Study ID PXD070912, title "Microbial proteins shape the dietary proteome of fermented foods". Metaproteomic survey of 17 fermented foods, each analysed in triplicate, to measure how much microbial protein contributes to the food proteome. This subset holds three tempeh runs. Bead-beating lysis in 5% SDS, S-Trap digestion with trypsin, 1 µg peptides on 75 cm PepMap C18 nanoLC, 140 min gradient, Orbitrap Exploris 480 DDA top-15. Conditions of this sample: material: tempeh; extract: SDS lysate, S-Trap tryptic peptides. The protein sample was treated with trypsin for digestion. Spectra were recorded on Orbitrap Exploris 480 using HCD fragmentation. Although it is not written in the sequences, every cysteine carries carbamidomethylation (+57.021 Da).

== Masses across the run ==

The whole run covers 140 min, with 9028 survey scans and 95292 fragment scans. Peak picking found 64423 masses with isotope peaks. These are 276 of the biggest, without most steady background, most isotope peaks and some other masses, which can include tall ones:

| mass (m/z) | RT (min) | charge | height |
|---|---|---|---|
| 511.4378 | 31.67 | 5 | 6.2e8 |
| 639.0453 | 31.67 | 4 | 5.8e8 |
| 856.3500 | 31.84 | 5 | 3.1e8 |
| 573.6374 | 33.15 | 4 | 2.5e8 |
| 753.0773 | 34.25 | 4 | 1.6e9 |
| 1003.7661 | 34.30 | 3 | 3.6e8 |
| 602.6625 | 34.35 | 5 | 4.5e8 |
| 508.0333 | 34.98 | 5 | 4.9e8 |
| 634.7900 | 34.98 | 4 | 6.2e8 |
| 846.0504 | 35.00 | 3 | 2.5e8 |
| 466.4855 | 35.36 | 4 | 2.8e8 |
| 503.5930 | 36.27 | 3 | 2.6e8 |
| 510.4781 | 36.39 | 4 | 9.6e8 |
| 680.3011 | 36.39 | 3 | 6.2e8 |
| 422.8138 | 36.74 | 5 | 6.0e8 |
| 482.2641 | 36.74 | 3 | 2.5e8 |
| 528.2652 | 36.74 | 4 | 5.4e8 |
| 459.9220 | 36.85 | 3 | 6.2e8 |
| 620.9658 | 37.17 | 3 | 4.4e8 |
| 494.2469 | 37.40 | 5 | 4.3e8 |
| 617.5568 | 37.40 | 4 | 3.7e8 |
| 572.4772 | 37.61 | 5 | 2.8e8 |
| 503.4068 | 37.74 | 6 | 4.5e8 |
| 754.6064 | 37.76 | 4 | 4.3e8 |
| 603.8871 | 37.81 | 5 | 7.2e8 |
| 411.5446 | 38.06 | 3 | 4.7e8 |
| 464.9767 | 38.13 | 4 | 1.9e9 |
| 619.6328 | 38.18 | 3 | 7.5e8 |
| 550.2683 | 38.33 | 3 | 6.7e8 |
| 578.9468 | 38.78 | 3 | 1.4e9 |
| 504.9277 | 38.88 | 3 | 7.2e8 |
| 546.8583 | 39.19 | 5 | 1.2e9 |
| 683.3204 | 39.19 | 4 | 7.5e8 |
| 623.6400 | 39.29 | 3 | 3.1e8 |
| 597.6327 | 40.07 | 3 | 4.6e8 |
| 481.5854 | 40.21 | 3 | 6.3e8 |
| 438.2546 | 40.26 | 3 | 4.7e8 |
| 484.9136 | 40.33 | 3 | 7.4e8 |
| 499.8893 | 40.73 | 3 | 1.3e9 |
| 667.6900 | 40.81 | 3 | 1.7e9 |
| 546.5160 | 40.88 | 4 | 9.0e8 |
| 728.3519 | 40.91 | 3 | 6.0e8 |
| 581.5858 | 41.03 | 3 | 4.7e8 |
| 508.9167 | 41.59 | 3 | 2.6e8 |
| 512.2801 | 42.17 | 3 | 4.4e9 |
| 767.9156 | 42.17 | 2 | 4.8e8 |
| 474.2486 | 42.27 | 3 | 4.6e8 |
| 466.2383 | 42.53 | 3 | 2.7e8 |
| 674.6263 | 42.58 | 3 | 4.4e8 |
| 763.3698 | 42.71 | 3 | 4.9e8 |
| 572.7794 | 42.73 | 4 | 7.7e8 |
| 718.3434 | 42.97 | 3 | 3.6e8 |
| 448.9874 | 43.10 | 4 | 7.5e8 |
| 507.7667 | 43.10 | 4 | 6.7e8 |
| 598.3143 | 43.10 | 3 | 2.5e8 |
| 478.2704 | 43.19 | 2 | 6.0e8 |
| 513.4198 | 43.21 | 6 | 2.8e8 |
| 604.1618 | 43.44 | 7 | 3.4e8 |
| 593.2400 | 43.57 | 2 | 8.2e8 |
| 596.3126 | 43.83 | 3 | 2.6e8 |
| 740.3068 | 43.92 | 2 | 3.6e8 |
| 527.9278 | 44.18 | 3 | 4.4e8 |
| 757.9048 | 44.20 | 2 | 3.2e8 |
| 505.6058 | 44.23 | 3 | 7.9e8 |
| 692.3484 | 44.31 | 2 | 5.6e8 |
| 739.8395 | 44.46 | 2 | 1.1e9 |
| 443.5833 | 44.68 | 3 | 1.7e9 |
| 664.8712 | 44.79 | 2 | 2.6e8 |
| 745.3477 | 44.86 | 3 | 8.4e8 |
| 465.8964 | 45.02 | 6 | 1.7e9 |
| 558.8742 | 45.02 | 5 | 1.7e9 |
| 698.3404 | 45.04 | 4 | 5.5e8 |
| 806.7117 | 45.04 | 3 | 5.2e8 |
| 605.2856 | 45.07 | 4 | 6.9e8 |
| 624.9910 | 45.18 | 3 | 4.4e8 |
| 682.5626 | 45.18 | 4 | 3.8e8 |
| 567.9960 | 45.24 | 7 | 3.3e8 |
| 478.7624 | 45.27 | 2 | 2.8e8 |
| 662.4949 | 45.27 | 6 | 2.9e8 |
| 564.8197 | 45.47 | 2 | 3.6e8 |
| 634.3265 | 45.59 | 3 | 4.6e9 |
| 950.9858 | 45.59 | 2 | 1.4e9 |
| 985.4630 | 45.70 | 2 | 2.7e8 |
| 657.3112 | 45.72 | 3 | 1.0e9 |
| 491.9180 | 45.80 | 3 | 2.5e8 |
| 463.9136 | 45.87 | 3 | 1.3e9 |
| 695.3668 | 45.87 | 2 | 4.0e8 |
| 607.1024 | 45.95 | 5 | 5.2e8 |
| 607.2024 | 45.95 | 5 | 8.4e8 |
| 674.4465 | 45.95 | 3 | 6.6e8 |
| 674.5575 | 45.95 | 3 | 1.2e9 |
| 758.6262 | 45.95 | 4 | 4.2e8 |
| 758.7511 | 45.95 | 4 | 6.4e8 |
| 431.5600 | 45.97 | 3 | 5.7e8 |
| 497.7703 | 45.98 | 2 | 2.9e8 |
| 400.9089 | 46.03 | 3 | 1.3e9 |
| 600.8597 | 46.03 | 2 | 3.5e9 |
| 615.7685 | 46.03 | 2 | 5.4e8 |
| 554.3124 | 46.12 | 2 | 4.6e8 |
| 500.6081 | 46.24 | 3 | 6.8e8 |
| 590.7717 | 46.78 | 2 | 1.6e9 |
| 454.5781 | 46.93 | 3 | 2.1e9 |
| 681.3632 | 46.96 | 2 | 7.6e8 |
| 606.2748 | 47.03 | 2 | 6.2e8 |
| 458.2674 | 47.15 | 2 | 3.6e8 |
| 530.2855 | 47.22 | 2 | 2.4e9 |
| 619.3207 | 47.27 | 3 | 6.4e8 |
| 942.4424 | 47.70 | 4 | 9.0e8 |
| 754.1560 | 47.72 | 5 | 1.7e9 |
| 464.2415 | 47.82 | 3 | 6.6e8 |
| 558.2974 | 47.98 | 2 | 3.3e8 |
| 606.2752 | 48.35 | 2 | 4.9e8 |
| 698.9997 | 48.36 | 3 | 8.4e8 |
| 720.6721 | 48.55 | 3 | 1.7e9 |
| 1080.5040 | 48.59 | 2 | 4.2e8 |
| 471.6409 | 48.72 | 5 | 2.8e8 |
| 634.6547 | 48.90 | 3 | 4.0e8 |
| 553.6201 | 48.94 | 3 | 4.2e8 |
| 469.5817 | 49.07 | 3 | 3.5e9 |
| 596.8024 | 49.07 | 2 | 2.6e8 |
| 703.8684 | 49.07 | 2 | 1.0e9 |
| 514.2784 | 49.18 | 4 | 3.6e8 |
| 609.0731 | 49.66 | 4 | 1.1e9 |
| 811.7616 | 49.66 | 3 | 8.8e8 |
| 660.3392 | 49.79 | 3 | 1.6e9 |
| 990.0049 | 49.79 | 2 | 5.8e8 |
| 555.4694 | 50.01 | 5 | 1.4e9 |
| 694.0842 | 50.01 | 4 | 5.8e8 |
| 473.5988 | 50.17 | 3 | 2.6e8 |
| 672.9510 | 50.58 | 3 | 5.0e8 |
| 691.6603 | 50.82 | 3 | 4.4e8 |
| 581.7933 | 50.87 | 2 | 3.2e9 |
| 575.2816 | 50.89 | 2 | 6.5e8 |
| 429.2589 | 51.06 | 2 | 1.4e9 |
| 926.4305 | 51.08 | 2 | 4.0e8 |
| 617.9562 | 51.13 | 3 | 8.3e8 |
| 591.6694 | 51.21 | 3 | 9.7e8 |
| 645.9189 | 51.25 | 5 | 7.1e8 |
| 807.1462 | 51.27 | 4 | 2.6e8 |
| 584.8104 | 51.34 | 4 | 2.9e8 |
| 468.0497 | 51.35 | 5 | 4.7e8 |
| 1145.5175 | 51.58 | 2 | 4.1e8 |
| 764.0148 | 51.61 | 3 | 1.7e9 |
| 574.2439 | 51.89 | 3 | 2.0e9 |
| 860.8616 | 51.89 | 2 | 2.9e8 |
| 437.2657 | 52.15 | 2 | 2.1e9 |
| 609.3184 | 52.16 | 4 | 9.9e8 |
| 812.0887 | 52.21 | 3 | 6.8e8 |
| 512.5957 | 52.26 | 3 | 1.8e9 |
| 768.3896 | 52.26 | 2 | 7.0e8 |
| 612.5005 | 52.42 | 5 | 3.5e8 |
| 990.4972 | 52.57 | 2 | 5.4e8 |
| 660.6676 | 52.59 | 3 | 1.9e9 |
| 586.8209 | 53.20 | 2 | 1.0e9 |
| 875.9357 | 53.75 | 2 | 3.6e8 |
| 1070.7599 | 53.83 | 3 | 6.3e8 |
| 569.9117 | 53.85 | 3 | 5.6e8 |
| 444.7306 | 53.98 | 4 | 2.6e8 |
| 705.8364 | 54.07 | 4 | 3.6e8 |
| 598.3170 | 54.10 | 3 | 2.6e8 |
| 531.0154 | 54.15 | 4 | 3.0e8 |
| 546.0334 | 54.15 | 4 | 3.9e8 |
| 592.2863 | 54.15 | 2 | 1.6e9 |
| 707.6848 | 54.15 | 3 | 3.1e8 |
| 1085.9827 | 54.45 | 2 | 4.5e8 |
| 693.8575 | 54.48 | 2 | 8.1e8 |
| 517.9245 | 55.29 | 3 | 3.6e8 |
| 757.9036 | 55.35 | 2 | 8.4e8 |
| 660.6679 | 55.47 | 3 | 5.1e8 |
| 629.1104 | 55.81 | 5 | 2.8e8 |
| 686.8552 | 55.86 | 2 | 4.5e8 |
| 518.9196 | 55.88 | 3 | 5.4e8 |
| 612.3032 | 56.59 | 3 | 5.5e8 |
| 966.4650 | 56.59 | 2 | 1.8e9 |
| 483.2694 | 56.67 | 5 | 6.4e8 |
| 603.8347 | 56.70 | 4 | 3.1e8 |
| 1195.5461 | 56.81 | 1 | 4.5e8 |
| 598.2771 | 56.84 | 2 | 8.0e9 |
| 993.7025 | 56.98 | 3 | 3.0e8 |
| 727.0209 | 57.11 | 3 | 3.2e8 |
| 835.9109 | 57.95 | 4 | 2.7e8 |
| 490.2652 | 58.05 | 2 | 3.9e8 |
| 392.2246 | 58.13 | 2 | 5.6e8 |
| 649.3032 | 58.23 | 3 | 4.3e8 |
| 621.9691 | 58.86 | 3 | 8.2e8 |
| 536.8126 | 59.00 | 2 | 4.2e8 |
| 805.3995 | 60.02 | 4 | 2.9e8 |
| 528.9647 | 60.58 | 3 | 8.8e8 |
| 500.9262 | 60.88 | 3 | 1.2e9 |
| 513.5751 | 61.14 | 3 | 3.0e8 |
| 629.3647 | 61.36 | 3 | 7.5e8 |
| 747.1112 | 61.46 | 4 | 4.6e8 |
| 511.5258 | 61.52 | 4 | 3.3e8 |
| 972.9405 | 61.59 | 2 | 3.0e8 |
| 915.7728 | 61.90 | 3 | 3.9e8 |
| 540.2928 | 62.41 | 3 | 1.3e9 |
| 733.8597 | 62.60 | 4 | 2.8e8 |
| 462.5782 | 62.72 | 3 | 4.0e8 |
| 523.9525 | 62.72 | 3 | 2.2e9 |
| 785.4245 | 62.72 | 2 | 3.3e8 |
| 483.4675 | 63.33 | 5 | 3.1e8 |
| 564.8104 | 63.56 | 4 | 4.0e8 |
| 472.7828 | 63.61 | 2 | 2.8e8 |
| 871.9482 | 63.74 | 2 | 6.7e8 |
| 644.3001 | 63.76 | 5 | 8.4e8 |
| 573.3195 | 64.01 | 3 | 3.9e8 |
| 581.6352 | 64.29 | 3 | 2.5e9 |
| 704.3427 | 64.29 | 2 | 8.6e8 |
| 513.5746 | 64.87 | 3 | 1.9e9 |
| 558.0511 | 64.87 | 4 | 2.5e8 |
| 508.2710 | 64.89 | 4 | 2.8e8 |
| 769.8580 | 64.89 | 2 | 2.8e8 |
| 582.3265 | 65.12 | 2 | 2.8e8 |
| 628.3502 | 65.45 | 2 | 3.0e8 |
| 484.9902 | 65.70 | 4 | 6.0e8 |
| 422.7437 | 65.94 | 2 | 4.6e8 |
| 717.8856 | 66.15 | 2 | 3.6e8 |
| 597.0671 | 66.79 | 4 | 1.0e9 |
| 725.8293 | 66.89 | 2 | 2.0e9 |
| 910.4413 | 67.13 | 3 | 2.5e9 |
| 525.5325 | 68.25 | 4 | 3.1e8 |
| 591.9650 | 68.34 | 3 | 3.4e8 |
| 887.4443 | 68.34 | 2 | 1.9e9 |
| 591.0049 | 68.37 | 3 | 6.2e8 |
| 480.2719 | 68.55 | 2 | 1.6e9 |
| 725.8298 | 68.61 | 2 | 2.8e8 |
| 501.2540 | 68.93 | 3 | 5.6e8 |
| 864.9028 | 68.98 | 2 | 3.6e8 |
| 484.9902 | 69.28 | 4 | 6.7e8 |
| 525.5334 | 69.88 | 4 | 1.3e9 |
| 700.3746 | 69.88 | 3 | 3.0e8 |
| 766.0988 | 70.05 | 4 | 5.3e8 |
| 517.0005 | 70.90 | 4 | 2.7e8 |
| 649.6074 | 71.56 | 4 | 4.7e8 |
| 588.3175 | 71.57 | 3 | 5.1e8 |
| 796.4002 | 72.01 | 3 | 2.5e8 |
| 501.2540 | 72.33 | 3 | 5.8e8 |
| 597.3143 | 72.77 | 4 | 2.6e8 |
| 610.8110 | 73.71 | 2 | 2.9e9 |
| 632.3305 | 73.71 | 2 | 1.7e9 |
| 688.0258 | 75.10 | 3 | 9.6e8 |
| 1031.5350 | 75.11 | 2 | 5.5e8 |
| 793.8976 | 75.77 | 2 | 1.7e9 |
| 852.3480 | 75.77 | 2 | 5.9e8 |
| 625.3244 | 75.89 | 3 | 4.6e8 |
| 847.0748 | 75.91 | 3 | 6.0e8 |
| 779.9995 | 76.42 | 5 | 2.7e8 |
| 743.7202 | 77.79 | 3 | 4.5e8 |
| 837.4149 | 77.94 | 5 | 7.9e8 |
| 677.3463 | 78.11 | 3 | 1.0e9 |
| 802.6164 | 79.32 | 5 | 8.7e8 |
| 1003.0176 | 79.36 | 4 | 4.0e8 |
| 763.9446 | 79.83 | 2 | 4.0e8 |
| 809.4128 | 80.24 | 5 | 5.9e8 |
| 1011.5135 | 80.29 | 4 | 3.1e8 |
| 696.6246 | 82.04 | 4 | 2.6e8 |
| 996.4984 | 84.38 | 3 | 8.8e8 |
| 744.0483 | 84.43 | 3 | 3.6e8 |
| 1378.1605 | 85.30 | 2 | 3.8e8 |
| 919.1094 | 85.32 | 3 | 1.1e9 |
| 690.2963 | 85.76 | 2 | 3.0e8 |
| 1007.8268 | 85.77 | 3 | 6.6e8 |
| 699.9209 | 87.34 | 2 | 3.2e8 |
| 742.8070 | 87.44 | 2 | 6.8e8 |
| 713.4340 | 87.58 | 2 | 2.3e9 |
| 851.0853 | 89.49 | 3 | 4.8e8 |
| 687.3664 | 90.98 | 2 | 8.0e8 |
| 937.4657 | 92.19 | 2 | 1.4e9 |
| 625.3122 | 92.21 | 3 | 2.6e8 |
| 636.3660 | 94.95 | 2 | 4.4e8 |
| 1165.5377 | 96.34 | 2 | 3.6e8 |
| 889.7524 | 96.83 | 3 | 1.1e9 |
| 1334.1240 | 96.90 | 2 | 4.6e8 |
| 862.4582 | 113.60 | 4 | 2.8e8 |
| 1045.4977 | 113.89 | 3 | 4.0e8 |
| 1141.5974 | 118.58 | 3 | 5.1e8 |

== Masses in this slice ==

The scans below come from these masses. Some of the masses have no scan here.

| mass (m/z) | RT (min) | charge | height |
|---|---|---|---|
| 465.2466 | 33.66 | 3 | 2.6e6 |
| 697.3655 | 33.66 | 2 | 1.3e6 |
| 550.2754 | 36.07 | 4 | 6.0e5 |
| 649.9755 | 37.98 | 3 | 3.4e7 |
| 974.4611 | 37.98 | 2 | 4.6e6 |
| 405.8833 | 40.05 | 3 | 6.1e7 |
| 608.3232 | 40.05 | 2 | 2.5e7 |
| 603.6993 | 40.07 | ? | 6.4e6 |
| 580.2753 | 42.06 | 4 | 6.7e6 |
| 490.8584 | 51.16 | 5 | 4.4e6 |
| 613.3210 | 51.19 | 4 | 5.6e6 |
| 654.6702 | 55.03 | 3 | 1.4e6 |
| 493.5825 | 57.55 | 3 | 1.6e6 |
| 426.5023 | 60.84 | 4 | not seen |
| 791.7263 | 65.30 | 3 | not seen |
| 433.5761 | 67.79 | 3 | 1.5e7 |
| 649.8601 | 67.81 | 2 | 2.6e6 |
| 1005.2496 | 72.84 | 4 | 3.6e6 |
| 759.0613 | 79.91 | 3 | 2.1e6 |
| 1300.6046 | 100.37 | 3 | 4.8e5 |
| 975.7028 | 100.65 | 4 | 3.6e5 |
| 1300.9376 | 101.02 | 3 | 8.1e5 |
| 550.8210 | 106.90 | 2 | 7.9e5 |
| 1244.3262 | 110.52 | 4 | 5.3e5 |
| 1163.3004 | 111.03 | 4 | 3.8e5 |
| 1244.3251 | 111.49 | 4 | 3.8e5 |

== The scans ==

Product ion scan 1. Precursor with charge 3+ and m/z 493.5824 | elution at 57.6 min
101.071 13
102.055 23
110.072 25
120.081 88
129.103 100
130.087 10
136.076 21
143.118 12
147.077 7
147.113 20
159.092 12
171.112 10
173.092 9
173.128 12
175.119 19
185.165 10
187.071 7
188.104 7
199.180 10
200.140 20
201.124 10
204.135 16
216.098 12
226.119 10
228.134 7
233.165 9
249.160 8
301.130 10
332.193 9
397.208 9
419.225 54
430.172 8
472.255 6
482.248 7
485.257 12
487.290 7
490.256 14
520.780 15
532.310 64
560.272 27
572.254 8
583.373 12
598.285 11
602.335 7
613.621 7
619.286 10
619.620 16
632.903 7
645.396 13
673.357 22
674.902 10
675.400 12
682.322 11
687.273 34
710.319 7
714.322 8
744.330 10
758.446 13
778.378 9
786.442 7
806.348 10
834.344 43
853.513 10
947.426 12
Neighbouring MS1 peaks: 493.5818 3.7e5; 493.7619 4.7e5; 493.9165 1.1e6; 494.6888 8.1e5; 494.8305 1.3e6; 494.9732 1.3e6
Interpreted peaks: 147.113 y(1) +K, 204.135 y(2) +G, 332.193 y(3) +Q, 419.225 y(4) +S, 532.310 y(5) +I, 645.396 y(6) +L, 301.130 b(2) +YH, 430.172 b(3) +E, 687.273 b(6) +AAD, 834.344 b(7) +F, 947.426 b(8) +L, 129.103 y(1)-H2O, 130.087 y(1)-NH3, 806.348 a(7), 173.128 int IS-CO, 187.071 int AD, 188.104 int SQ-CO, 201.124 int IS, 216.098 int SQ, 101.071 Imm-Q, 102.055 Imm-E, 110.072 Imm-H, 120.081 Imm-F, 136.076 Imm-Y
Proposed peptides:
- YHEAADFLISQGK, probability 99%

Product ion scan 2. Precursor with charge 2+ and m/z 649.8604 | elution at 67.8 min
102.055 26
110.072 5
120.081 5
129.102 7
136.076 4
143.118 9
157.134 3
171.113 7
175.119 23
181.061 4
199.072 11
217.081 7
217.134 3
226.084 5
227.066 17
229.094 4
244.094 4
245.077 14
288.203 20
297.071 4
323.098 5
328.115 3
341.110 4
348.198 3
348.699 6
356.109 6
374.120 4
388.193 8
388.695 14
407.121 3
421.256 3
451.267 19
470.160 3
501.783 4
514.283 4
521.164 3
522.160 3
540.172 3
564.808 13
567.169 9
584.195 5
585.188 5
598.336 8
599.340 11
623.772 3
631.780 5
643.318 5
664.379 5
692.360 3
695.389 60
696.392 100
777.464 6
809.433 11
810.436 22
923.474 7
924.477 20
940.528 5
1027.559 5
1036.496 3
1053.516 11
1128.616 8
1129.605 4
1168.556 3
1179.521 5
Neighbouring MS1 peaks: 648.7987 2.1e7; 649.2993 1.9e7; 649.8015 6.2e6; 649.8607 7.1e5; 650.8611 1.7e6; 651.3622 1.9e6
Interpreted peaks: 175.119 y(1) +R, 421.256 y(3) +VF, 664.379 y(5) +KD, 777.464 y(6) +L, 940.528 y(7) +Y, 1027.559 y(8) +S, 514.283 y(8) 2+, 1128.616 y(9) +T, 564.808 y(9) 2+, 171.113 b(2) +AV, 143.118 a(2), 120.081 Imm-F, 136.076 Imm-Y
Proposed peptides:
- AVTSYLKDVFR, probability 99%

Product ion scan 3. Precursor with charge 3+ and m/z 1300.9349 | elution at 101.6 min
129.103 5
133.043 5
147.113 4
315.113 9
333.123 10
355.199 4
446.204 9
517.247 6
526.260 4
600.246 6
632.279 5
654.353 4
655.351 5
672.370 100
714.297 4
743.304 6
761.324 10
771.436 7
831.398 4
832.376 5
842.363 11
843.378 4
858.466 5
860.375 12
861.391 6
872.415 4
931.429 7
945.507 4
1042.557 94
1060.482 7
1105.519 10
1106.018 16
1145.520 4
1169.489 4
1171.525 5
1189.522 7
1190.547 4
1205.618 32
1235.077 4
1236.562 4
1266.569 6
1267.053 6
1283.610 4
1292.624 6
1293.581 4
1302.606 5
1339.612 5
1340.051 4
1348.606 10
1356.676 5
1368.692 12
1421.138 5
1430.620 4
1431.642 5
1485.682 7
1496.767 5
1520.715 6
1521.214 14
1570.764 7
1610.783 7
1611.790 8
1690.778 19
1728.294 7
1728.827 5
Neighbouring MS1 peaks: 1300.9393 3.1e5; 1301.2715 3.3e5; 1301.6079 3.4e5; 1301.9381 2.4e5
Interpreted peaks: 147.113 y(1) +K, 672.370 y(7), 771.436 y(8) +V, 858.466 y(9) +S, 945.507 y(10) +S, 1042.557 y(11) +P, 1205.618 y(12) +Y, 1368.692 y(13) +Y, 1496.767 y(14) +Q, 1611.790 y(15) +N[+0.9840], 1106.018 y(20) 2+, 1171.525 y(21) 2+ +M, 1421.138 y(25) 2+, 1485.682 y(26) 2+ +E, 1521.214 y(27) 2+ +A, 1570.764 y(28) 2+ +V, 1728.294 y(31) 2+ +ADE, 333.123 b(3) +ATC, 446.204 b(4) +L, 517.247 b(5) +A, 632.279 b(6) +D, 761.324 b(7) +E, 860.375 b(8) +V, 931.429 b(9) +A, 1060.482 b(10) +E, 1189.522 b(11) +E, 1302.606 b(12) +I, 1431.642 b(13) +E, 1690.778 b(15) +KM, 1145.520 b(20) 2+, 1267.053 b(22) 2+ +N[+0.9840]Q, 1348.606 b(23) 2+ +Y, 129.103 y(1)-H2O, 654.353 y(7)-H2O, 655.351 y(7)-NH3, 315.113 b(3)-H2O, 743.304 b(7)-H2O, 842.363 b(8)-H2O, 1340.051 b(23)-NH3 2+, 600.246 int PCENV, 133.043 Imm-C(cam)
Proposed peptides:
- ATCLADEVAEEIEKMPCENVN[+0.9840]QYYPSSVPGSGNLK, probability 55%
- ATCLADEVAEEIEKMPCEN[+0.9840]VNQYYPSSVPGSGNLK, probability 30%
- ATCLADEVAEEIEKMPCENVNQ[+0.9840]YYPSSVPGSGNLK, probability 5%
Too few site-determining ions to place the modification firmly.

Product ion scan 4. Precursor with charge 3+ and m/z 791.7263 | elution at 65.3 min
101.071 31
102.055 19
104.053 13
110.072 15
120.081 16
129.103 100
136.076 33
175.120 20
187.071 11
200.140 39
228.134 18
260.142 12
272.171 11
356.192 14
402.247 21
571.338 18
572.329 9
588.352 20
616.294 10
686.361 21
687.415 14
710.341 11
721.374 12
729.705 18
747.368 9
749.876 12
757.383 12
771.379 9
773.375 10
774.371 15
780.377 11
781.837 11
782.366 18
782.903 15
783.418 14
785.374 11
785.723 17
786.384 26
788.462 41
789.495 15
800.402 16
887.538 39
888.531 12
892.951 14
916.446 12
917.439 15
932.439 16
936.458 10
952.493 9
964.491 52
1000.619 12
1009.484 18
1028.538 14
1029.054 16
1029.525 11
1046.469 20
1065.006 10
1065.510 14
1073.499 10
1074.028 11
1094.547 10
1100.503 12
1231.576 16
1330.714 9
Interpreted peaks: 175.120 y(1) +R, 272.171 y(2) +P, 571.338 y(4) +LW, 686.361 y(5) +D, 917.439 y(7) +CA, 1046.469 y(8) +E, 1231.576 y(10) +GK, 616.294 y(10) 2+, 721.374 y(12) 2+ +PI, 749.876 y(13) 2+ +G, 800.402 y(14) 2+ +T, 964.491 y(18) 2+, 1028.538 y(19) 2+ +K, 729.705 y(20) 3+ +M, 187.071 b(2) +GE, 774.371 b(8), 932.439 b(10) +TG, 785.723 prec-H2O 3+, 102.055 Imm-E, 104.053 Imm-M
Proposed peptides:
- GEMKGSAITGPIGKECADLWPR, probability 99%

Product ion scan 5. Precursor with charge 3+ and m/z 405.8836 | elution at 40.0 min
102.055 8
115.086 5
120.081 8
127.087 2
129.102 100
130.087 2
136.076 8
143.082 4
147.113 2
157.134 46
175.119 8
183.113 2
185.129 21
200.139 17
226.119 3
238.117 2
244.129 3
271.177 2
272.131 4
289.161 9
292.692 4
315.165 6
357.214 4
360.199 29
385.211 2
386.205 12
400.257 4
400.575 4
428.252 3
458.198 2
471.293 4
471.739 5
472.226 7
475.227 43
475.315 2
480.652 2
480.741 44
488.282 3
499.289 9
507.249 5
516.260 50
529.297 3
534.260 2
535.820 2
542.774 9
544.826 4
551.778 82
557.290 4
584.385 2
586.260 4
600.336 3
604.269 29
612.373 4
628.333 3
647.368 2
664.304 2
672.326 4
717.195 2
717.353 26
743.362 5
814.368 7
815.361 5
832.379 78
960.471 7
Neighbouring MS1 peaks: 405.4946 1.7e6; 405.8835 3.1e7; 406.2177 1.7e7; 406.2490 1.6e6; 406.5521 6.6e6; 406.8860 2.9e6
Interpreted peaks: 175.119 y(1) +R, 289.161 y(2) +N, 360.199 y(3) +A, 475.227 y(4) +D, 238.117 y(4) 2+, 604.269 y(5) +E, 717.353 y(6) +L, 832.379 y(7) +D, 960.471 y(8) +K, 480.741 y(8) 2+, 516.260 y(9) 2+ +A, 551.778 y(10) 2+ +A, 185.129 b(2) +LA, 499.289 b(5) +AKD, 612.373 b(6) +L, 458.198 y(4)-NH3, 586.260 y(5)-H2O, 814.368 y(7)-H2O, 815.361 y(7)-NH3, 471.739 y(8)-H2O 2+, 472.226 y(8)-NH3 2+, 542.774 y(10)-H2O 2+, 157.134 a(2), 471.293 a(5), 115.086 int AA-CO, 143.082 int AA, 200.139 int AK, 244.129 int KD, 271.177 int AAK, 315.165 int AKD, 357.214 int KDL, 386.205 int AAKD, 428.252 int AKDL, 102.055 Imm-E
Proposed peptides:
- LAAKDLEDANR, probability 99%

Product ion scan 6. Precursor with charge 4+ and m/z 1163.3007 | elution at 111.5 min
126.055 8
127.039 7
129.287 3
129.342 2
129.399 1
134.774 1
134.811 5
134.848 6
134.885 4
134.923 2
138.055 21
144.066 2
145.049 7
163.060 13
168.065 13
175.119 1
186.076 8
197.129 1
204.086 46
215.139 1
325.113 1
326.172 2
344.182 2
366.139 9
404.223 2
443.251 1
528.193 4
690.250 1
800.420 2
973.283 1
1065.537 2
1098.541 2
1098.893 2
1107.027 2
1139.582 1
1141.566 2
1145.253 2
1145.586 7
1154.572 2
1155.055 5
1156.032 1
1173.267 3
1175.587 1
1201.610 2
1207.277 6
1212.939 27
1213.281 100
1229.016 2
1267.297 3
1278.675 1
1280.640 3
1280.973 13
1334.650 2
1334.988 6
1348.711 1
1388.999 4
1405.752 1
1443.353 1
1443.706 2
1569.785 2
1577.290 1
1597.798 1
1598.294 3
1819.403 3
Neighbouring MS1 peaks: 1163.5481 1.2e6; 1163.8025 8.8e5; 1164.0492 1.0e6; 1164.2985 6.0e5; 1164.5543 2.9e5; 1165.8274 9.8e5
Interpreted peaks: no assignments
Proposed peptides: no confident match

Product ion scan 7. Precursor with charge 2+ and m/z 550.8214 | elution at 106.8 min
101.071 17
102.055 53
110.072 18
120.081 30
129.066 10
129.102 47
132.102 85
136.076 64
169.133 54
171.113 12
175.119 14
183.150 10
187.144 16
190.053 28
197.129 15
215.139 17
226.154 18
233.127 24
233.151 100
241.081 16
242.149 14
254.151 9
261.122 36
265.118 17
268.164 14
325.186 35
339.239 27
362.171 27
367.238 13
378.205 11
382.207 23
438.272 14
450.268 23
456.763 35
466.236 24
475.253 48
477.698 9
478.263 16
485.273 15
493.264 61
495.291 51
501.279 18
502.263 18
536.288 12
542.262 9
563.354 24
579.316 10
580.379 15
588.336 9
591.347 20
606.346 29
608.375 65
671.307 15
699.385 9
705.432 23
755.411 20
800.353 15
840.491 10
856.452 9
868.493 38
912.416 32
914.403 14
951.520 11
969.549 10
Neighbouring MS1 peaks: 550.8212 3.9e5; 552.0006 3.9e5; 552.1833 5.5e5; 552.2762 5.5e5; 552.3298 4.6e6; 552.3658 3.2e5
Interpreted peaks: 132.102 y(1) +L, 233.151 y(2) +T, 493.264 y(4) +PY, 606.346 y(5) +L, 171.113 b(2) +LG, 268.164 b(3) +P, 367.238 b(4) +V, 495.291 b(5) +Q, 608.375 b(6) +L, 705.432 b(7) +P, 868.493 b(8) +Y, 969.549 b(9) +T, 215.139 y(2)-H2O, 378.205 y(3)-H2O, 475.253 y(4)-H2O, 588.336 y(5)-H2O, 478.263 b(5)-NH3, 591.347 b(6)-NH3, 951.520 b(9)-H2O, 339.239 a(4), 580.379 a(6), 169.133 int PV-CO, 197.129 int PV, 233.127 int PY-CO, 242.149 int QL, 254.151 int GPV, 261.122 int PY, 265.118 int YT, 325.186 int PVQ, 362.171 int PYT, 382.207 int GPVQ, 438.272 int PVQL, 502.263 int QLPY, 101.071 Imm-Q, 136.076 Imm-Y
Proposed peptides:
- LGPVQLPYTL, probability 99%

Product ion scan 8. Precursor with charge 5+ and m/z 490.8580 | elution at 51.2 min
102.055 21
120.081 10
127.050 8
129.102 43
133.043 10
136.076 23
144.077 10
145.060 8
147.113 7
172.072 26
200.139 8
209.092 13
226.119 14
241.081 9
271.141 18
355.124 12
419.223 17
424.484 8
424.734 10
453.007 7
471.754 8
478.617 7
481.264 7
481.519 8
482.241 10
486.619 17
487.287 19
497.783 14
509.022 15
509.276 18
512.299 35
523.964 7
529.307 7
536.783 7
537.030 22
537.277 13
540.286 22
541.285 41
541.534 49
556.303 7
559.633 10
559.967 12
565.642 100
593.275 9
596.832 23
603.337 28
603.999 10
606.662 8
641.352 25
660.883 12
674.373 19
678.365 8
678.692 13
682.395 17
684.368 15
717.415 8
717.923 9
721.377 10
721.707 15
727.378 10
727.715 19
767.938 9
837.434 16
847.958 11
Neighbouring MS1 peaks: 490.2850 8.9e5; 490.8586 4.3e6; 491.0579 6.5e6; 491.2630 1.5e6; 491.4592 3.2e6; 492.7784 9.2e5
Interpreted peaks: 471.754 y(8) 2+, 540.286 y(9) 2+ +H, 596.832 y(10) 2+ +L, 660.883 y(11) 2+ +K, 717.415 y(12) 2+ +L, 478.617 y(12) 3+, 767.938 y(13) 2+ +T, 512.299 y(13) 3+, 847.958 y(14) 2+ +C, 565.642 y(14) 3+, 603.337 y(15) 3+ +I, 641.352 y(16) 3+ +N, 684.368 y(17) 3+ +E, 727.378 y(18) 3+ +E, 172.072 b(2) +NG, 271.141 b(3) +V, 682.395 y(6)-NH3, 144.077 a(2), 102.055 Imm-E, 133.043 Imm-C(cam), 717.923 y(12) 2+ isotope, 727.715 y(18) 3+ isotope
Proposed peptides:
- NGVEENICTLKLHENIARPSR, probability 99%

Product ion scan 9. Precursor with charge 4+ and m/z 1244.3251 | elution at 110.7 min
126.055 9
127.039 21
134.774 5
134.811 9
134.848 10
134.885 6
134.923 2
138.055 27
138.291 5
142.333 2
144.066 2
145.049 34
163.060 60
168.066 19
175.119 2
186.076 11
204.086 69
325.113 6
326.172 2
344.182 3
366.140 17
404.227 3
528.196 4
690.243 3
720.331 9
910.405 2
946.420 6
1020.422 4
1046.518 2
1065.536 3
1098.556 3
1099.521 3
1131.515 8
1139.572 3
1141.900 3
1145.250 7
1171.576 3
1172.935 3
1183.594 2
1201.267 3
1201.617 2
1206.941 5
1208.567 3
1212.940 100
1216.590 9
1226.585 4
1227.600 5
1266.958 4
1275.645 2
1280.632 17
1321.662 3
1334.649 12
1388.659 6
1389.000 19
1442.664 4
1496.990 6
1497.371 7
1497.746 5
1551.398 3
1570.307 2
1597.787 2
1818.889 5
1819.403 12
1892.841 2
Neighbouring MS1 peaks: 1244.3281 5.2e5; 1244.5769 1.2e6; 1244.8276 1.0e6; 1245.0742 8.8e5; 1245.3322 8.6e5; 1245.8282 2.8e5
Interpreted peaks: no assignments
Proposed peptides: unassigned

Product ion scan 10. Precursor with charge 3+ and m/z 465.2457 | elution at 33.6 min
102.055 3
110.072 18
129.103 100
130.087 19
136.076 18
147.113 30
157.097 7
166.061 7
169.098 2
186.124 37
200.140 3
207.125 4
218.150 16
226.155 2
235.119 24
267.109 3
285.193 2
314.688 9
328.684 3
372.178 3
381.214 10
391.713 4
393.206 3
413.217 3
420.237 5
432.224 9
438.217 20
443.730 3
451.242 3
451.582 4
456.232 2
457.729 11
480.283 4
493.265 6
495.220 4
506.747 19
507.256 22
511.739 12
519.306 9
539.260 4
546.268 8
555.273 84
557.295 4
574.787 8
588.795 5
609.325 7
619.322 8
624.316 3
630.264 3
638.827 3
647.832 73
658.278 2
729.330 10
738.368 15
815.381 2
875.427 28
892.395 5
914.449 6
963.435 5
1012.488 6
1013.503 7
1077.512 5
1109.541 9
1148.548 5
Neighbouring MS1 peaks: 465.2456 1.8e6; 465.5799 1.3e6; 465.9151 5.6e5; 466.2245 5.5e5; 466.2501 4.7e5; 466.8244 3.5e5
Interpreted peaks: 147.113 y(1) +K, 218.150 y(2) +A, 381.214 y(3) +Y, 480.283 y(4) +V, 609.325 y(5) +E, 738.368 y(6) +E, 875.427 y(7) +H, 438.217 y(7) 2+, 1012.488 y(8) +H, 506.747 y(8) 2+, 1109.541 y(9) +P, 555.273 y(9) 2+, 619.322 y(10) 2+ +K, 413.217 y(10) 3+, 647.832 y(11) 2+ +G, 432.224 y(11) 3+, 157.097 b(2) +VG, 285.193 b(3) +K, 519.306 b(5) +PH, 328.684 b(6) 2+ +H, 393.206 b(7) 2+ +E, 914.449 b(8) +E, 457.729 b(8) 2+, 588.795 b(10) 2+ +VY, 624.316 b(11) 2+ +A, 130.087 y(1)-NH3, 200.140 y(2)-H2O, 546.268 y(9)-H2O 2+, 638.827 y(11)-H2O 2+, 129.103 a(2), 186.124 int GK, 207.125 int PH-CO, 226.155 int KP, 235.119 int PH, 267.109 int HE, 372.178 int PHH, 420.237 int GKPH, 495.220 int HEEV, 630.264 int PHHEE, 729.330 int PHHEEV, 102.055 Imm-E, 110.072 Imm-H, 136.076 Imm-Y
Proposed peptides:
- VGKPHHEEVYAK, probability 99%

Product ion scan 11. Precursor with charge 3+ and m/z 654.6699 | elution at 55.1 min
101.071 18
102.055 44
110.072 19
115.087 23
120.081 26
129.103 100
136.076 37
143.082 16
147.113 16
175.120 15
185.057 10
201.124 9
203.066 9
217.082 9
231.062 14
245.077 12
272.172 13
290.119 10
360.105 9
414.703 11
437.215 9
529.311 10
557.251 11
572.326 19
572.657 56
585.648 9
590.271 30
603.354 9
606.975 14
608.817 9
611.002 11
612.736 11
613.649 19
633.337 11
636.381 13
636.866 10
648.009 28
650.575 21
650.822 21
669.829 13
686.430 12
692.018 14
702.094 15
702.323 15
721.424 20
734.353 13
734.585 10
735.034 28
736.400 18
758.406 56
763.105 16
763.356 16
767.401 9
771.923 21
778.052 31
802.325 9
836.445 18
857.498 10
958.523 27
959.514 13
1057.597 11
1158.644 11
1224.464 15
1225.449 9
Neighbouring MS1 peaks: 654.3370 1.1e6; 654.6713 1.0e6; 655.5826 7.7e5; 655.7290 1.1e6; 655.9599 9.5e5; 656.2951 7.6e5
Interpreted peaks: 147.113 y(1) +K, 758.406 y(6), 958.523 y(8) +TV, 1057.597 y(9) +V, 1158.644 y(10) +T, 771.923 y(14) 2+, 836.445 y(15) 2+ +E, 606.975 y(16) 3+ +M[+15.9949], 143.082 b(2) +AA, 290.119 b(3) +M[+15.9949], 129.103 y(1)-H2O, 115.087 a(2), 101.071 Imm-Q, 102.055 Imm-E
Proposed peptides:
- AAM[+15.9949]EN[+0.9840]GVLTVTVPKEEQK selected as M+1, probability 80%
- something else, probability 20%

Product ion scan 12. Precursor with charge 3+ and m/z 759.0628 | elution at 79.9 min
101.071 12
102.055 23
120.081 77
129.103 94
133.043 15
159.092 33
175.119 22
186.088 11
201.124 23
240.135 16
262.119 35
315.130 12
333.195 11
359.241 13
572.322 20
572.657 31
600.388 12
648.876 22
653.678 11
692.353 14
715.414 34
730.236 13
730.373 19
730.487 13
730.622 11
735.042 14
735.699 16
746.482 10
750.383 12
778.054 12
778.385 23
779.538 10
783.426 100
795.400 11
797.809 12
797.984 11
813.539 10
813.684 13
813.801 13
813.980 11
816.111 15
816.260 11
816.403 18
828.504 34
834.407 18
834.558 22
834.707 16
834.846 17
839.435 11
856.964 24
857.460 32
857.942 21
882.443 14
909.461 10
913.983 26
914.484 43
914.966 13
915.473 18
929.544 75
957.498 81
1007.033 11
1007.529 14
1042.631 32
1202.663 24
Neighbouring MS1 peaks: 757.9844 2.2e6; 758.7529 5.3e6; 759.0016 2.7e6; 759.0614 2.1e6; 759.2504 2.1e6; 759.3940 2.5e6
Interpreted peaks: 175.119 y(1) +R, 648.876 y(12) 2+, 783.426 y(15) 2+ +PGD, 856.964 y(16) 2+ +F, 913.983 y(17) 2+ +N, 957.498 y(18) 2+ +S, 262.119 b(3) +GGF, 101.071 Imm-Q, 120.081 Imm-F, 857.460 y(16) 2+ isotope, 914.484 y(17) 2+ isotope
Proposed peptides:
- GGFVSNFPGDVPRVDGQLAVSR selected as M+1, probability 90%

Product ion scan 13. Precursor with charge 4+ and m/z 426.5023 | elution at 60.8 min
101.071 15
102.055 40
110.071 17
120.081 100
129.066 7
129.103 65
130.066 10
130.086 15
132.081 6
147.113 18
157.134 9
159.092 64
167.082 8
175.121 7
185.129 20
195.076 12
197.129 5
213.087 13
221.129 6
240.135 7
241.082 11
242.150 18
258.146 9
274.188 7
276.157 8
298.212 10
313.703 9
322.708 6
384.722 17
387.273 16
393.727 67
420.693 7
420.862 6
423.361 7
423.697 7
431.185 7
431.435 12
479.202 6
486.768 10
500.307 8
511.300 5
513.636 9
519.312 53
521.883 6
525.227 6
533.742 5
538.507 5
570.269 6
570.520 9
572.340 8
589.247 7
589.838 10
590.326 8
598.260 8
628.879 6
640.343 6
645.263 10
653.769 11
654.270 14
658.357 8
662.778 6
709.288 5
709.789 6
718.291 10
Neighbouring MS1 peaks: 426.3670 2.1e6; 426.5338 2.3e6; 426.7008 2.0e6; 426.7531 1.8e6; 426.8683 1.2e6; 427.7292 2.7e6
Interpreted peaks: 175.121 y(1) +R, 274.188 y(2) +V, 387.273 y(3) +L, 322.708 y(5) 2+ +EK, 572.340 y(9) 2+, 628.879 y(10) 2+ +L, 500.307 y(12) 3+ +NK, 519.312 y(13) 3+ +G, 313.703 y(5)-H2O 2+, 102.055 Imm-E, 120.081 Imm-F
Proposed peptides:
- FGNKLKEIEEKLVR, probability 99%

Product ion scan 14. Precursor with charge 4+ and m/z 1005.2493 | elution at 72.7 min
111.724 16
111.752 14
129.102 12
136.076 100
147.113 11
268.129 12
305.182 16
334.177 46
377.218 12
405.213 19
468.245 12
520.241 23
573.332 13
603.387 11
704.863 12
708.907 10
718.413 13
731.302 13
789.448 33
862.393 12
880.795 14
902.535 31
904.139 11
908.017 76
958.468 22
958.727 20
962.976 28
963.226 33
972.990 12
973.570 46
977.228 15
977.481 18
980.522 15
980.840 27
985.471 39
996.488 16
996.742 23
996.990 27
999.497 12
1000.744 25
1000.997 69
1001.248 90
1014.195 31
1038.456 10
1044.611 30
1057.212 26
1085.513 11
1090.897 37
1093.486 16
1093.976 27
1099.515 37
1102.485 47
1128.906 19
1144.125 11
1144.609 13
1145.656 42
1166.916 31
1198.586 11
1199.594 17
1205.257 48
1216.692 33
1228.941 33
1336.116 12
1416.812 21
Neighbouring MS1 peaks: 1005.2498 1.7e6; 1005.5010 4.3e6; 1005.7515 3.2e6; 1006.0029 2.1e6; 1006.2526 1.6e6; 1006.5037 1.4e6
Interpreted peaks: 147.113 y(1) +K, 305.182 y(3) +SA, 603.387 y(6) +KAV, 718.413 y(7) +D, 789.448 y(8) +A, 902.535 y(9) +I, 973.570 y(10) +A, 1044.611 y(11) +A, 1145.656 y(12) +T, 573.332 y(12) 2+, 1216.692 y(13) +A, 1416.812 y(15) +SL, 708.907 y(15) 2+, 908.017 y(19) 2+, 1144.125 y(23) 2+, 904.139 y(27) 3+, 980.522 y(29) 3+ +TQ, 1014.195 y(30) 3+ +T, 1057.212 y(31) 3+ +E, 1090.897 y(32) 3+ +T, 1128.906 y(33) 3+ +N, 1166.916 y(34) 3+ +N, 1205.257 y(35) 3+ +D, 1228.941 y(36) 3+ +A, 334.177 b(3) +LGY, 405.213 b(4) +A, 520.241 b(5) +D, 1038.456 b(19) 2+, 1102.485 b(20) 2+ +Q, 129.102 y(1)-H2O, 731.302 b(7)-NH3, 1093.486 b(20)-H2O 2+, 1093.976 b(20)-NH3 2+, 1336.116 b(25)-H2O 2+, 377.218 a(4), 1000.744 prec-H2O 4+, 1000.997 prec-NH3 4+, 136.076 Imm-Y, 1001.248 prec-NH3 4+ isotope
Proposed peptides:
- LGYADNNTETTQASHQENTQPSTISLATAAIADKAVSAK, probability 99%

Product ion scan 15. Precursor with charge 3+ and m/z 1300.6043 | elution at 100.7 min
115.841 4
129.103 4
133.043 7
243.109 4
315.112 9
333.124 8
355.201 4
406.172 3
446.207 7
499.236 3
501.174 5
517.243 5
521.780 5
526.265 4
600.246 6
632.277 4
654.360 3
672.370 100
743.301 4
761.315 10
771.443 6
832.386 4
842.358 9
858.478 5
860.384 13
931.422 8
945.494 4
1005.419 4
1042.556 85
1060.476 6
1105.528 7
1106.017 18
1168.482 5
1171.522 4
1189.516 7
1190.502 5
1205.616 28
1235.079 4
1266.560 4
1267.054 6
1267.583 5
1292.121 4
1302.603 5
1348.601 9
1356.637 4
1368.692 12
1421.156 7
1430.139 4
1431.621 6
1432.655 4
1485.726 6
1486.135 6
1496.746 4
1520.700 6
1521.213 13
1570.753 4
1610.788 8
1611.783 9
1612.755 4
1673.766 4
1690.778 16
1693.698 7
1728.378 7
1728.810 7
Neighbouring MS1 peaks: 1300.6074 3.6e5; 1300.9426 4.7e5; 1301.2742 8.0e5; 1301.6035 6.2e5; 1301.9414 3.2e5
Interpreted peaks: 672.370 y(7), 771.443 y(8) +V, 858.478 y(9) +S, 945.494 y(10) +S, 1042.556 y(11) +P, 521.780 y(11) 2+, 1205.616 y(12) +Y, 1368.692 y(13) +Y, 1496.746 y(14) +Q, 1610.788 y(15) +N, 1105.528 y(20) 2+, 1235.079 y(22) 2+ +KM, 1520.700 y(27) 2+, 333.124 b(3) +ATC, 446.207 b(4) +L, 517.243 b(5) +A, 632.277 b(6) +D, 761.315 b(7) +E, 860.384 b(8) +V, 931.422 b(9) +A, 1060.476 b(10) +E, 1189.516 b(11) +E, 1302.603 b(12) +I, 1431.621 b(13) +E, 1690.778 b(15) +KM, 1266.560 b(22) 2+, 129.103 y(1)-H2O, 654.360 y(7)-H2O, 315.112 b(3)-H2O, 499.236 b(5)-H2O, 743.301 b(7)-H2O, 842.358 b(8)-H2O, 1673.766 b(15)-NH3, 832.386 a(8), 243.109 int NQ, 406.172 int NQY, 501.174 int PCEN, 526.265 int PGSGNL, 600.246 int PCENV, 133.043 Imm-C(cam), 1267.054 b(22) 2+ isotope, 1521.213 y(27) 2+ isotope, 1611.783 y(15) isotope
Proposed peptides:
- ATCLADEVAEEIEKMPCENVNQYYPSSVPGSGNLK, probability 99%

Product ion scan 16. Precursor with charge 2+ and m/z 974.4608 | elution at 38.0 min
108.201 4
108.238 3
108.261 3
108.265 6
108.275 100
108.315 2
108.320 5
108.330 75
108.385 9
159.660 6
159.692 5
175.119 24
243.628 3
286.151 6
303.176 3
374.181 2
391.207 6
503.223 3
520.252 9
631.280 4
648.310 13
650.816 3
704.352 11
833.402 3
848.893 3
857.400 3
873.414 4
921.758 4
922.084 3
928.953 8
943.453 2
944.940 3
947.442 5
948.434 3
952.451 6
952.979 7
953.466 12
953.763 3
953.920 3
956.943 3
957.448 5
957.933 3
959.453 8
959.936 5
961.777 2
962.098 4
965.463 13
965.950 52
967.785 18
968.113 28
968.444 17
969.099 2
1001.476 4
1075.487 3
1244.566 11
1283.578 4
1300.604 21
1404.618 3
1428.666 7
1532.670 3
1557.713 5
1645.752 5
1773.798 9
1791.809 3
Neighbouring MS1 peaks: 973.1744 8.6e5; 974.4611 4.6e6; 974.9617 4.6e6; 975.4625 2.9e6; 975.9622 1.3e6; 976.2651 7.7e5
Interpreted peaks: 175.119 y(1) +R, 303.176 y(2) +Q, 704.352 y(5) +CQI, 833.402 y(6) +E, 947.442 y(7) +N, 1075.487 y(8) +Q, 1300.604 y(10) +PQ, 650.816 y(10) 2+, 1428.666 y(11) +Q, 1557.713 y(12) +E, 857.400 y(13) 2+ +R, 391.207 b(3) +SFR, 520.252 b(4) +E, 648.310 b(5) +Q, 873.414 b(7) +PQ, 1001.476 b(8) +Q, 1244.566 b(10) +NE, 1404.618 b(11) +C, 1532.670 b(12) +Q, 1645.752 b(13) +I, 1773.798 b(14) +Q, 286.151 y(2)-NH3, 1283.578 y(10)-NH3, 848.893 y(13)-NH3 2+, 374.181 b(3)-NH3, 503.223 b(4)-NH3, 631.280 b(5)-NH3, 965.463 prec-H2O 2+, 965.950 prec-NH3 2+
Proposed peptides:
- SFREQPQQNECQIQR, probability 99%

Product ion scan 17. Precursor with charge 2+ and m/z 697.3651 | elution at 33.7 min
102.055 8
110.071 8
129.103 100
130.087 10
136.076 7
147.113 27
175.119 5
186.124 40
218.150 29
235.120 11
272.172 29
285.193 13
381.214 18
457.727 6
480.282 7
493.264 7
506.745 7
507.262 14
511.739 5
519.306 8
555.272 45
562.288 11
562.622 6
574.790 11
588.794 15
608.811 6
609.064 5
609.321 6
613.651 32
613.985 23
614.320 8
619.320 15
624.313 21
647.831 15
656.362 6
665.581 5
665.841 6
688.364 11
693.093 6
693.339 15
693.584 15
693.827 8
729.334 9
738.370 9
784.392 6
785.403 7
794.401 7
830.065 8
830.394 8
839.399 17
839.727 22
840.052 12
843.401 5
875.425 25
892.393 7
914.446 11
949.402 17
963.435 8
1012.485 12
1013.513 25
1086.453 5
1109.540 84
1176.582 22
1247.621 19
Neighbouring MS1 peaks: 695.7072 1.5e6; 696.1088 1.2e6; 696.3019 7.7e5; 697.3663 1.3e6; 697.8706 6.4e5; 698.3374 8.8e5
The same neutral mass as scan 10, in a different charge state and at about the same time. Shared peaks include scan 10's y(6), y(7), y(8), y(8) 2+, y(9), y(9) 2+, y(10) 2+ and y(11) 2+.
Interpreted peaks: 147.113 y(1) +K, 218.150 y(2) +A, 381.214 y(3) +Y, 480.282 y(4) +V, 609.321 y(5) +E, 738.370 y(6) +E, 875.425 y(7) +H, 1012.485 y(8) +H, 506.745 y(8) 2+, 1109.540 y(9) +P, 555.272 y(9) 2+, 619.320 y(10) 2+ +K, 647.831 y(11) 2+ +G, 285.193 b(3) +VGK, 519.306 b(5) +PH, 656.362 b(6) +H, 785.403 b(7) +E, 914.446 b(8) +E, 457.727 b(8) 2+, 1013.513 b(9) +V, 507.262 b(9) 2+, 1176.582 b(10) +Y, 588.794 b(10) 2+, 1247.621 b(11) +A, 624.313 b(11) 2+, 130.087 y(1)-NH3, 129.103 a(2), 688.364 prec-H2O 2+, 186.124 int GK, 235.120 int PH, 729.334 int PHHEEV, 102.055 Imm-E, 110.071 Imm-H, 136.076 Imm-Y
Proposed peptides:
- VGKPHHEEVYAK, probability 99%

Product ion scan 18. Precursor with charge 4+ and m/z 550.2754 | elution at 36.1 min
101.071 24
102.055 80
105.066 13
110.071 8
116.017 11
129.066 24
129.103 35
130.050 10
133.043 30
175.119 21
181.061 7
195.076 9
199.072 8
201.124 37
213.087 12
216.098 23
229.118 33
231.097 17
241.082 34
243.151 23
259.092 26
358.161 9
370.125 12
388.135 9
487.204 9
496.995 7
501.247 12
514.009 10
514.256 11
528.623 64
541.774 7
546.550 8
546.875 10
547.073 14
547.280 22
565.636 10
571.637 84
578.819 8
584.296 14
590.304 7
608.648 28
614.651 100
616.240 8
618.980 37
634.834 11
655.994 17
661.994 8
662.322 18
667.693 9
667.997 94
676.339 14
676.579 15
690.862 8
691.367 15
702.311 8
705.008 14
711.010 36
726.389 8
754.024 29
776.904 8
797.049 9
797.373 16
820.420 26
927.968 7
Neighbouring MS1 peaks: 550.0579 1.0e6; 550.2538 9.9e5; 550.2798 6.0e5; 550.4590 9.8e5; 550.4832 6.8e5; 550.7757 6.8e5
Interpreted peaks: 175.119 y(1) +R, 578.819 y(11) 2+, 690.862 y(13) 2+ +SH, 776.904 y(15) 2+ +TA, 820.420 y(16) 2+ +S, 547.280 y(16) 3+, 927.968 y(18) 2+ +SQ, 618.980 y(18) 3+, 129.066 b(2) +GA, 216.098 b(3) +S, 229.118 y(4)-NH3 2+, 101.071 a(2), 110.071 Imm-H
Proposed peptides:
- GASQSQSTASHATTRPGVMAPR, probability 90%

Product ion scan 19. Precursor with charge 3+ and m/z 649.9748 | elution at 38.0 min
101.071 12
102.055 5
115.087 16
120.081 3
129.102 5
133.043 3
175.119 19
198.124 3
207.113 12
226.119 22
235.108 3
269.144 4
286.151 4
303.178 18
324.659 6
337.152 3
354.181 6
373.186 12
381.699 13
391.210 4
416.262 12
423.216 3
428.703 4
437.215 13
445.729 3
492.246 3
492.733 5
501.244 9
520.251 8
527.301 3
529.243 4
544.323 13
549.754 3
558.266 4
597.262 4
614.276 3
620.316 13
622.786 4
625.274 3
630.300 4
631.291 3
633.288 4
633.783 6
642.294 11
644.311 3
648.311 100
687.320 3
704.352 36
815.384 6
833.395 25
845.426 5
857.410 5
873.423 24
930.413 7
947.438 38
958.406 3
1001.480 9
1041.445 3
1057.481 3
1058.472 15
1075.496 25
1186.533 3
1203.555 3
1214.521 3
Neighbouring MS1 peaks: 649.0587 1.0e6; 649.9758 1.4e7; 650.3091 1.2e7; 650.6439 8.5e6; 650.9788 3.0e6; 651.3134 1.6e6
Same neutral mass as scan 16, in a different charge state and at about the same time. The peaks in common include that scan's b(8), y(1), y(2), y(5), y(6), y(7), y(8) and y(13) 2+.
Interpreted peaks: 175.119 y(1) +R, 303.178 y(2) +Q, 416.262 y(3) +I, 544.323 y(4) +Q, 704.352 y(5) +C, 833.395 y(6) +E, 947.438 y(7) +N, 1075.496 y(8) +Q, 1203.555 y(9) +Q, 857.410 y(13) 2+, 235.108 b(2) +SF, 391.210 b(3) +R, 520.251 b(4) +E, 648.311 b(5) +Q, 324.659 b(5) 2+, 373.186 b(6) 2+ +P, 873.423 b(7) +Q, 437.215 b(7) 2+, 1001.480 b(8) +Q, 501.244 b(8) 2+, 558.266 b(9) 2+ +N, 622.786 b(10) 2+ +E, 286.151 y(2)-NH3, 687.320 y(5)-NH3, 815.384 y(6)-H2O, 930.413 y(7)-NH3, 1057.481 y(8)-H2O, 1058.472 y(8)-NH3, 529.243 y(8)-H2O 2+, 1186.533 y(9)-NH3, 642.294 y(10)-NH3 2+, 630.300 b(5)-H2O, 428.703 b(7)-NH3 2+, 492.733 b(8)-NH3 2+, 549.754 b(9)-NH3 2+, 614.276 b(10)-NH3 2+, 207.113 a(2), 620.316 a(5), 845.426 a(7), 198.124 int QP-CO, 226.119 int QP, 597.262 int PQQNE, 101.071 Imm-Q, 102.055 Imm-E, 120.081 Imm-F, 133.043 Imm-C(cam)
Proposed peptides:
- SFREQPQQNECQIQR, probability 99%

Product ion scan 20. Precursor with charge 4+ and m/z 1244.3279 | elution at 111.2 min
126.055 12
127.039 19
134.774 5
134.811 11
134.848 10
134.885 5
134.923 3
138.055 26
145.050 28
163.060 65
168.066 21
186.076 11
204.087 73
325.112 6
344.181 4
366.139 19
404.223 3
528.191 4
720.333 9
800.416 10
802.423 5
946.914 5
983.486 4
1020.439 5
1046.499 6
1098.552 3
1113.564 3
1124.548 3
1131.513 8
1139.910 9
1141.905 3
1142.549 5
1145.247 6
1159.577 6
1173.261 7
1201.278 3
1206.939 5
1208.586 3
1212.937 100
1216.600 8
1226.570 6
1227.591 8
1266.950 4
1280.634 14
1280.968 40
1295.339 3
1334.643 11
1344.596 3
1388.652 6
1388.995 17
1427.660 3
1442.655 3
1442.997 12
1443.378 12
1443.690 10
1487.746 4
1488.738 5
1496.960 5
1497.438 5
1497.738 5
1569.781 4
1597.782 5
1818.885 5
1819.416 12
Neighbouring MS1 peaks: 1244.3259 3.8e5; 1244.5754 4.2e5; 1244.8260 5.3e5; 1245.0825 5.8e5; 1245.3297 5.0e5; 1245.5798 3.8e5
Interpreted peaks: no assignments
Proposed peptides: no reliable match

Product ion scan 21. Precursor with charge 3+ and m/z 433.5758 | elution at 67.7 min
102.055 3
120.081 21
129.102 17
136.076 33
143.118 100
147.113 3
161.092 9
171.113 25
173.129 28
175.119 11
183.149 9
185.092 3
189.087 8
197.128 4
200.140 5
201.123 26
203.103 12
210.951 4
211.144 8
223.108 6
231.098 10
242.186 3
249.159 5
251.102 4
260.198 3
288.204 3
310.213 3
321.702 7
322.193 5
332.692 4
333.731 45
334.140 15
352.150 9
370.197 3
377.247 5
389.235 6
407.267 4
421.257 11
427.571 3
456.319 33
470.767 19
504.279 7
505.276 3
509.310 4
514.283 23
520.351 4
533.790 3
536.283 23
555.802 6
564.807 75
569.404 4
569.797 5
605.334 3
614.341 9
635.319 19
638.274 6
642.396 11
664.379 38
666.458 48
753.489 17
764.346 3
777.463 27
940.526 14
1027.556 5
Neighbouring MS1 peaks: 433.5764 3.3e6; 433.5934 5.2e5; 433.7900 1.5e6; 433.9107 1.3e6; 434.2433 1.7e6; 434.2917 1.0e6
The same neutral mass as scan 2, in a different charge state and at about the same time. Shared peaks include that scan's y(1), y(3), y(5), y(6), y(7), y(8), y(8) 2+ and y(9) 2+.
Interpreted peaks: 175.119 y(1) +R, 421.257 y(3) +VF, 536.283 y(4) +D, 664.379 y(5) +K, 332.692 y(5) 2+, 777.463 y(6) +L, 389.235 y(6) 2+, 940.526 y(7) +Y, 470.767 y(7) 2+, 1027.556 y(8) +S, 514.283 y(8) 2+, 564.807 y(9) 2+ +T, 614.341 y(10) 2+ +V, 171.113 b(2) +AV, 505.276 y(8)-H2O 2+, 555.802 y(9)-H2O 2+, 605.334 y(10)-H2O 2+, 143.118 a(2), 427.571 prec-H2O 3+, 161.092 int TS-CO, 173.129 int VT-CO, 189.087 int TS, 201.123 int VT, 223.108 int SY-CO, 242.186 int LK, 251.102 int SY, 334.140 int TSY-H2O, 352.150 int TSY, 120.081 Imm-F, 136.076 Imm-Y
Proposed peptides:
- AVTSYLKDVFR, probability 99%

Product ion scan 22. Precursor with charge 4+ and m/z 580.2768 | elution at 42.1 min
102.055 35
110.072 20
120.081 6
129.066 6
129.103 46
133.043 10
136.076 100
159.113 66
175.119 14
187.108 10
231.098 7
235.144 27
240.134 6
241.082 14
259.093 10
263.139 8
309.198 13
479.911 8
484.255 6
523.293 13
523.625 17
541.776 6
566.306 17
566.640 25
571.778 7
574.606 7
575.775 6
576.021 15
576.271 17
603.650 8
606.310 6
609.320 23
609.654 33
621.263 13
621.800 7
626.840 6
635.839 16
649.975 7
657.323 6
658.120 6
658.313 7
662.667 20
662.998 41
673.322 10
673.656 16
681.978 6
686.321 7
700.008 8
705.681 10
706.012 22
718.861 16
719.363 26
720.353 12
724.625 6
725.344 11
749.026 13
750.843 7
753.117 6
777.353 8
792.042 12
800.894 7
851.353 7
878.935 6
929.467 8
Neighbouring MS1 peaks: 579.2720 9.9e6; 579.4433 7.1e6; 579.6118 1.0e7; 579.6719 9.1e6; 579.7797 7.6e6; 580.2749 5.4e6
Interpreted peaks: 309.198 y(4) 2+, 635.839 y(10) 2+, 851.353 b(14) 2+, 129.103 y(1)-H2O, 626.840 y(10)-H2O 2+, 240.134 b(2)-H2O, 575.775 prec-H2O 4+, 576.021 prec-NH3 4+, 102.055 Imm-E, 110.072 Imm-H, 133.043 Imm-C(cam), 136.076 Imm-Y, 576.271 prec-NH3 4+ isotope
Proposed peptides:
- KEQYSCDHPPASWDWRKK, probability 60%
- something else, probability 40%

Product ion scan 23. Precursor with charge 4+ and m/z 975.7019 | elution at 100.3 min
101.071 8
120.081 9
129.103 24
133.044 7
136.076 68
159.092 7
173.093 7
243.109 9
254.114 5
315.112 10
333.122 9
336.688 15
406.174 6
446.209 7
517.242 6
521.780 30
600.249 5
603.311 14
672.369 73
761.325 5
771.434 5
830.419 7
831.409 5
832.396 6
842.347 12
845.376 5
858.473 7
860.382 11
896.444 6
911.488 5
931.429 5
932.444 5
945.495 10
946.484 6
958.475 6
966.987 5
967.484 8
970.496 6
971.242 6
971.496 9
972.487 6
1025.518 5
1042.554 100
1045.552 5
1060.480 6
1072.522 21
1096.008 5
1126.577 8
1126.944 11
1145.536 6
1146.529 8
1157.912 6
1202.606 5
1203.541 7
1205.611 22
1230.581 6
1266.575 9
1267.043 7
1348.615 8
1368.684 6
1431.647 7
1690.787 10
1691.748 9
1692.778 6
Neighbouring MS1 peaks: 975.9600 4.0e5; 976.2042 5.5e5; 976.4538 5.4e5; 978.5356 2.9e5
Same neutral mass as scan 15, at another charge and at about the same time. The peaks in common include scan 15's y(7), y(8), y(9), y(10), y(11), y(11) 2+, y(12) and y(13).
Interpreted peaks: 672.369 y(7), 336.688 y(7) 2+, 771.434 y(8) +V, 858.473 y(9) +S, 945.495 y(10) +S, 1042.554 y(11) +P, 521.780 y(11) 2+, 1205.611 y(12) +Y, 603.311 y(12) 2+, 1368.684 y(13) +Y, 173.093 b(2) +AT, 333.122 b(3) +C, 446.209 b(4) +L, 517.242 b(5) +A, 761.325 b(7) +DE, 860.382 b(8) +V, 931.429 b(9) +A, 1060.480 b(10) +E, 1431.647 b(13) +EIE, 1690.787 b(15) +KM, 1266.575 b(22) 2+, 1691.748 b(30) 2+, 129.103 y(1)-H2O, 1025.518 y(11)-NH3, 315.112 b(3)-H2O, 243.109 int NQ, 406.174 int NQY, 600.249 int PCENV, 101.071 Imm-Q, 133.044 Imm-C(cam), 136.076 Imm-Y
Proposed peptides:
- ATCLADEVAEEIEKMPCENVNQYYPSSVPGSGNLK, probability 99%

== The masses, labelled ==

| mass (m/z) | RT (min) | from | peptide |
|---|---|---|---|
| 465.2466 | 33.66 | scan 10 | VGKPHHEEVYAK |
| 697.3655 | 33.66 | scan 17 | VGKPHHEEVYAK |
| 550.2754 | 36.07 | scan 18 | GASQSQSTASHATTRPGVMAPR |
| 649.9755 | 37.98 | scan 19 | SFREQPQQNECQIQR |
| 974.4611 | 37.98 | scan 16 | SFREQPQQNECQIQR |
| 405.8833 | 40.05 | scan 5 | LAAKDLEDANR |
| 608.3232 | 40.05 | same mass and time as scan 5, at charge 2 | LAAKDLEDANR |
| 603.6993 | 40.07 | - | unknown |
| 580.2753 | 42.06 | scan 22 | KEQYSCDHPPASWDWRKK (uncertain) |
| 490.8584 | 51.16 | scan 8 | NGVEENICTLKLHENIARPSR |
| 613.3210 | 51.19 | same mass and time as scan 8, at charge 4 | NGVEENICTLKLHENIARPSR |
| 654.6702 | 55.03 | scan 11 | AAM[+15.9949]EN[+0.9840]GVLTVTVPKEEQK selected as M+1 (uncertain) |
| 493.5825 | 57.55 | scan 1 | YHEAADFLISQGK |
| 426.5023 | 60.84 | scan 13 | FGNKLKEIEEKLVR |
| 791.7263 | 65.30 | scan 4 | GEMKGSAITGPIGKECADLWPR |
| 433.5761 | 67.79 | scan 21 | AVTSYLKDVFR |
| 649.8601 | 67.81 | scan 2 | AVTSYLKDVFR |
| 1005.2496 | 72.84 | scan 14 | LGYADNNTETTQASHQENTQPSTISLATAAIADKAVSAK |
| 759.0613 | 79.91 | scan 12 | GGFVSNFPGDVPRVDGQLAVSR selected as M+1 |
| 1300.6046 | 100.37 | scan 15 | ATCLADEVAEEIEKMPCENVNQYYPSSVPGSGNLK |
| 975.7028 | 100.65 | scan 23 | ATCLADEVAEEIEKMPCENVNQYYPSSVPGSGNLK |
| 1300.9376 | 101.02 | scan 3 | ATCLADEVAEEIEKMPCENVN[+0.9840]QYYPSSVPGSGNLK (site uncertain) |
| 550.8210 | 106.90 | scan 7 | LGPVQLPYTL |
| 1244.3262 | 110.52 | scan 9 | unknown |
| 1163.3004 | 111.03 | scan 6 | unknown |
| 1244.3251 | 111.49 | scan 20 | unknown |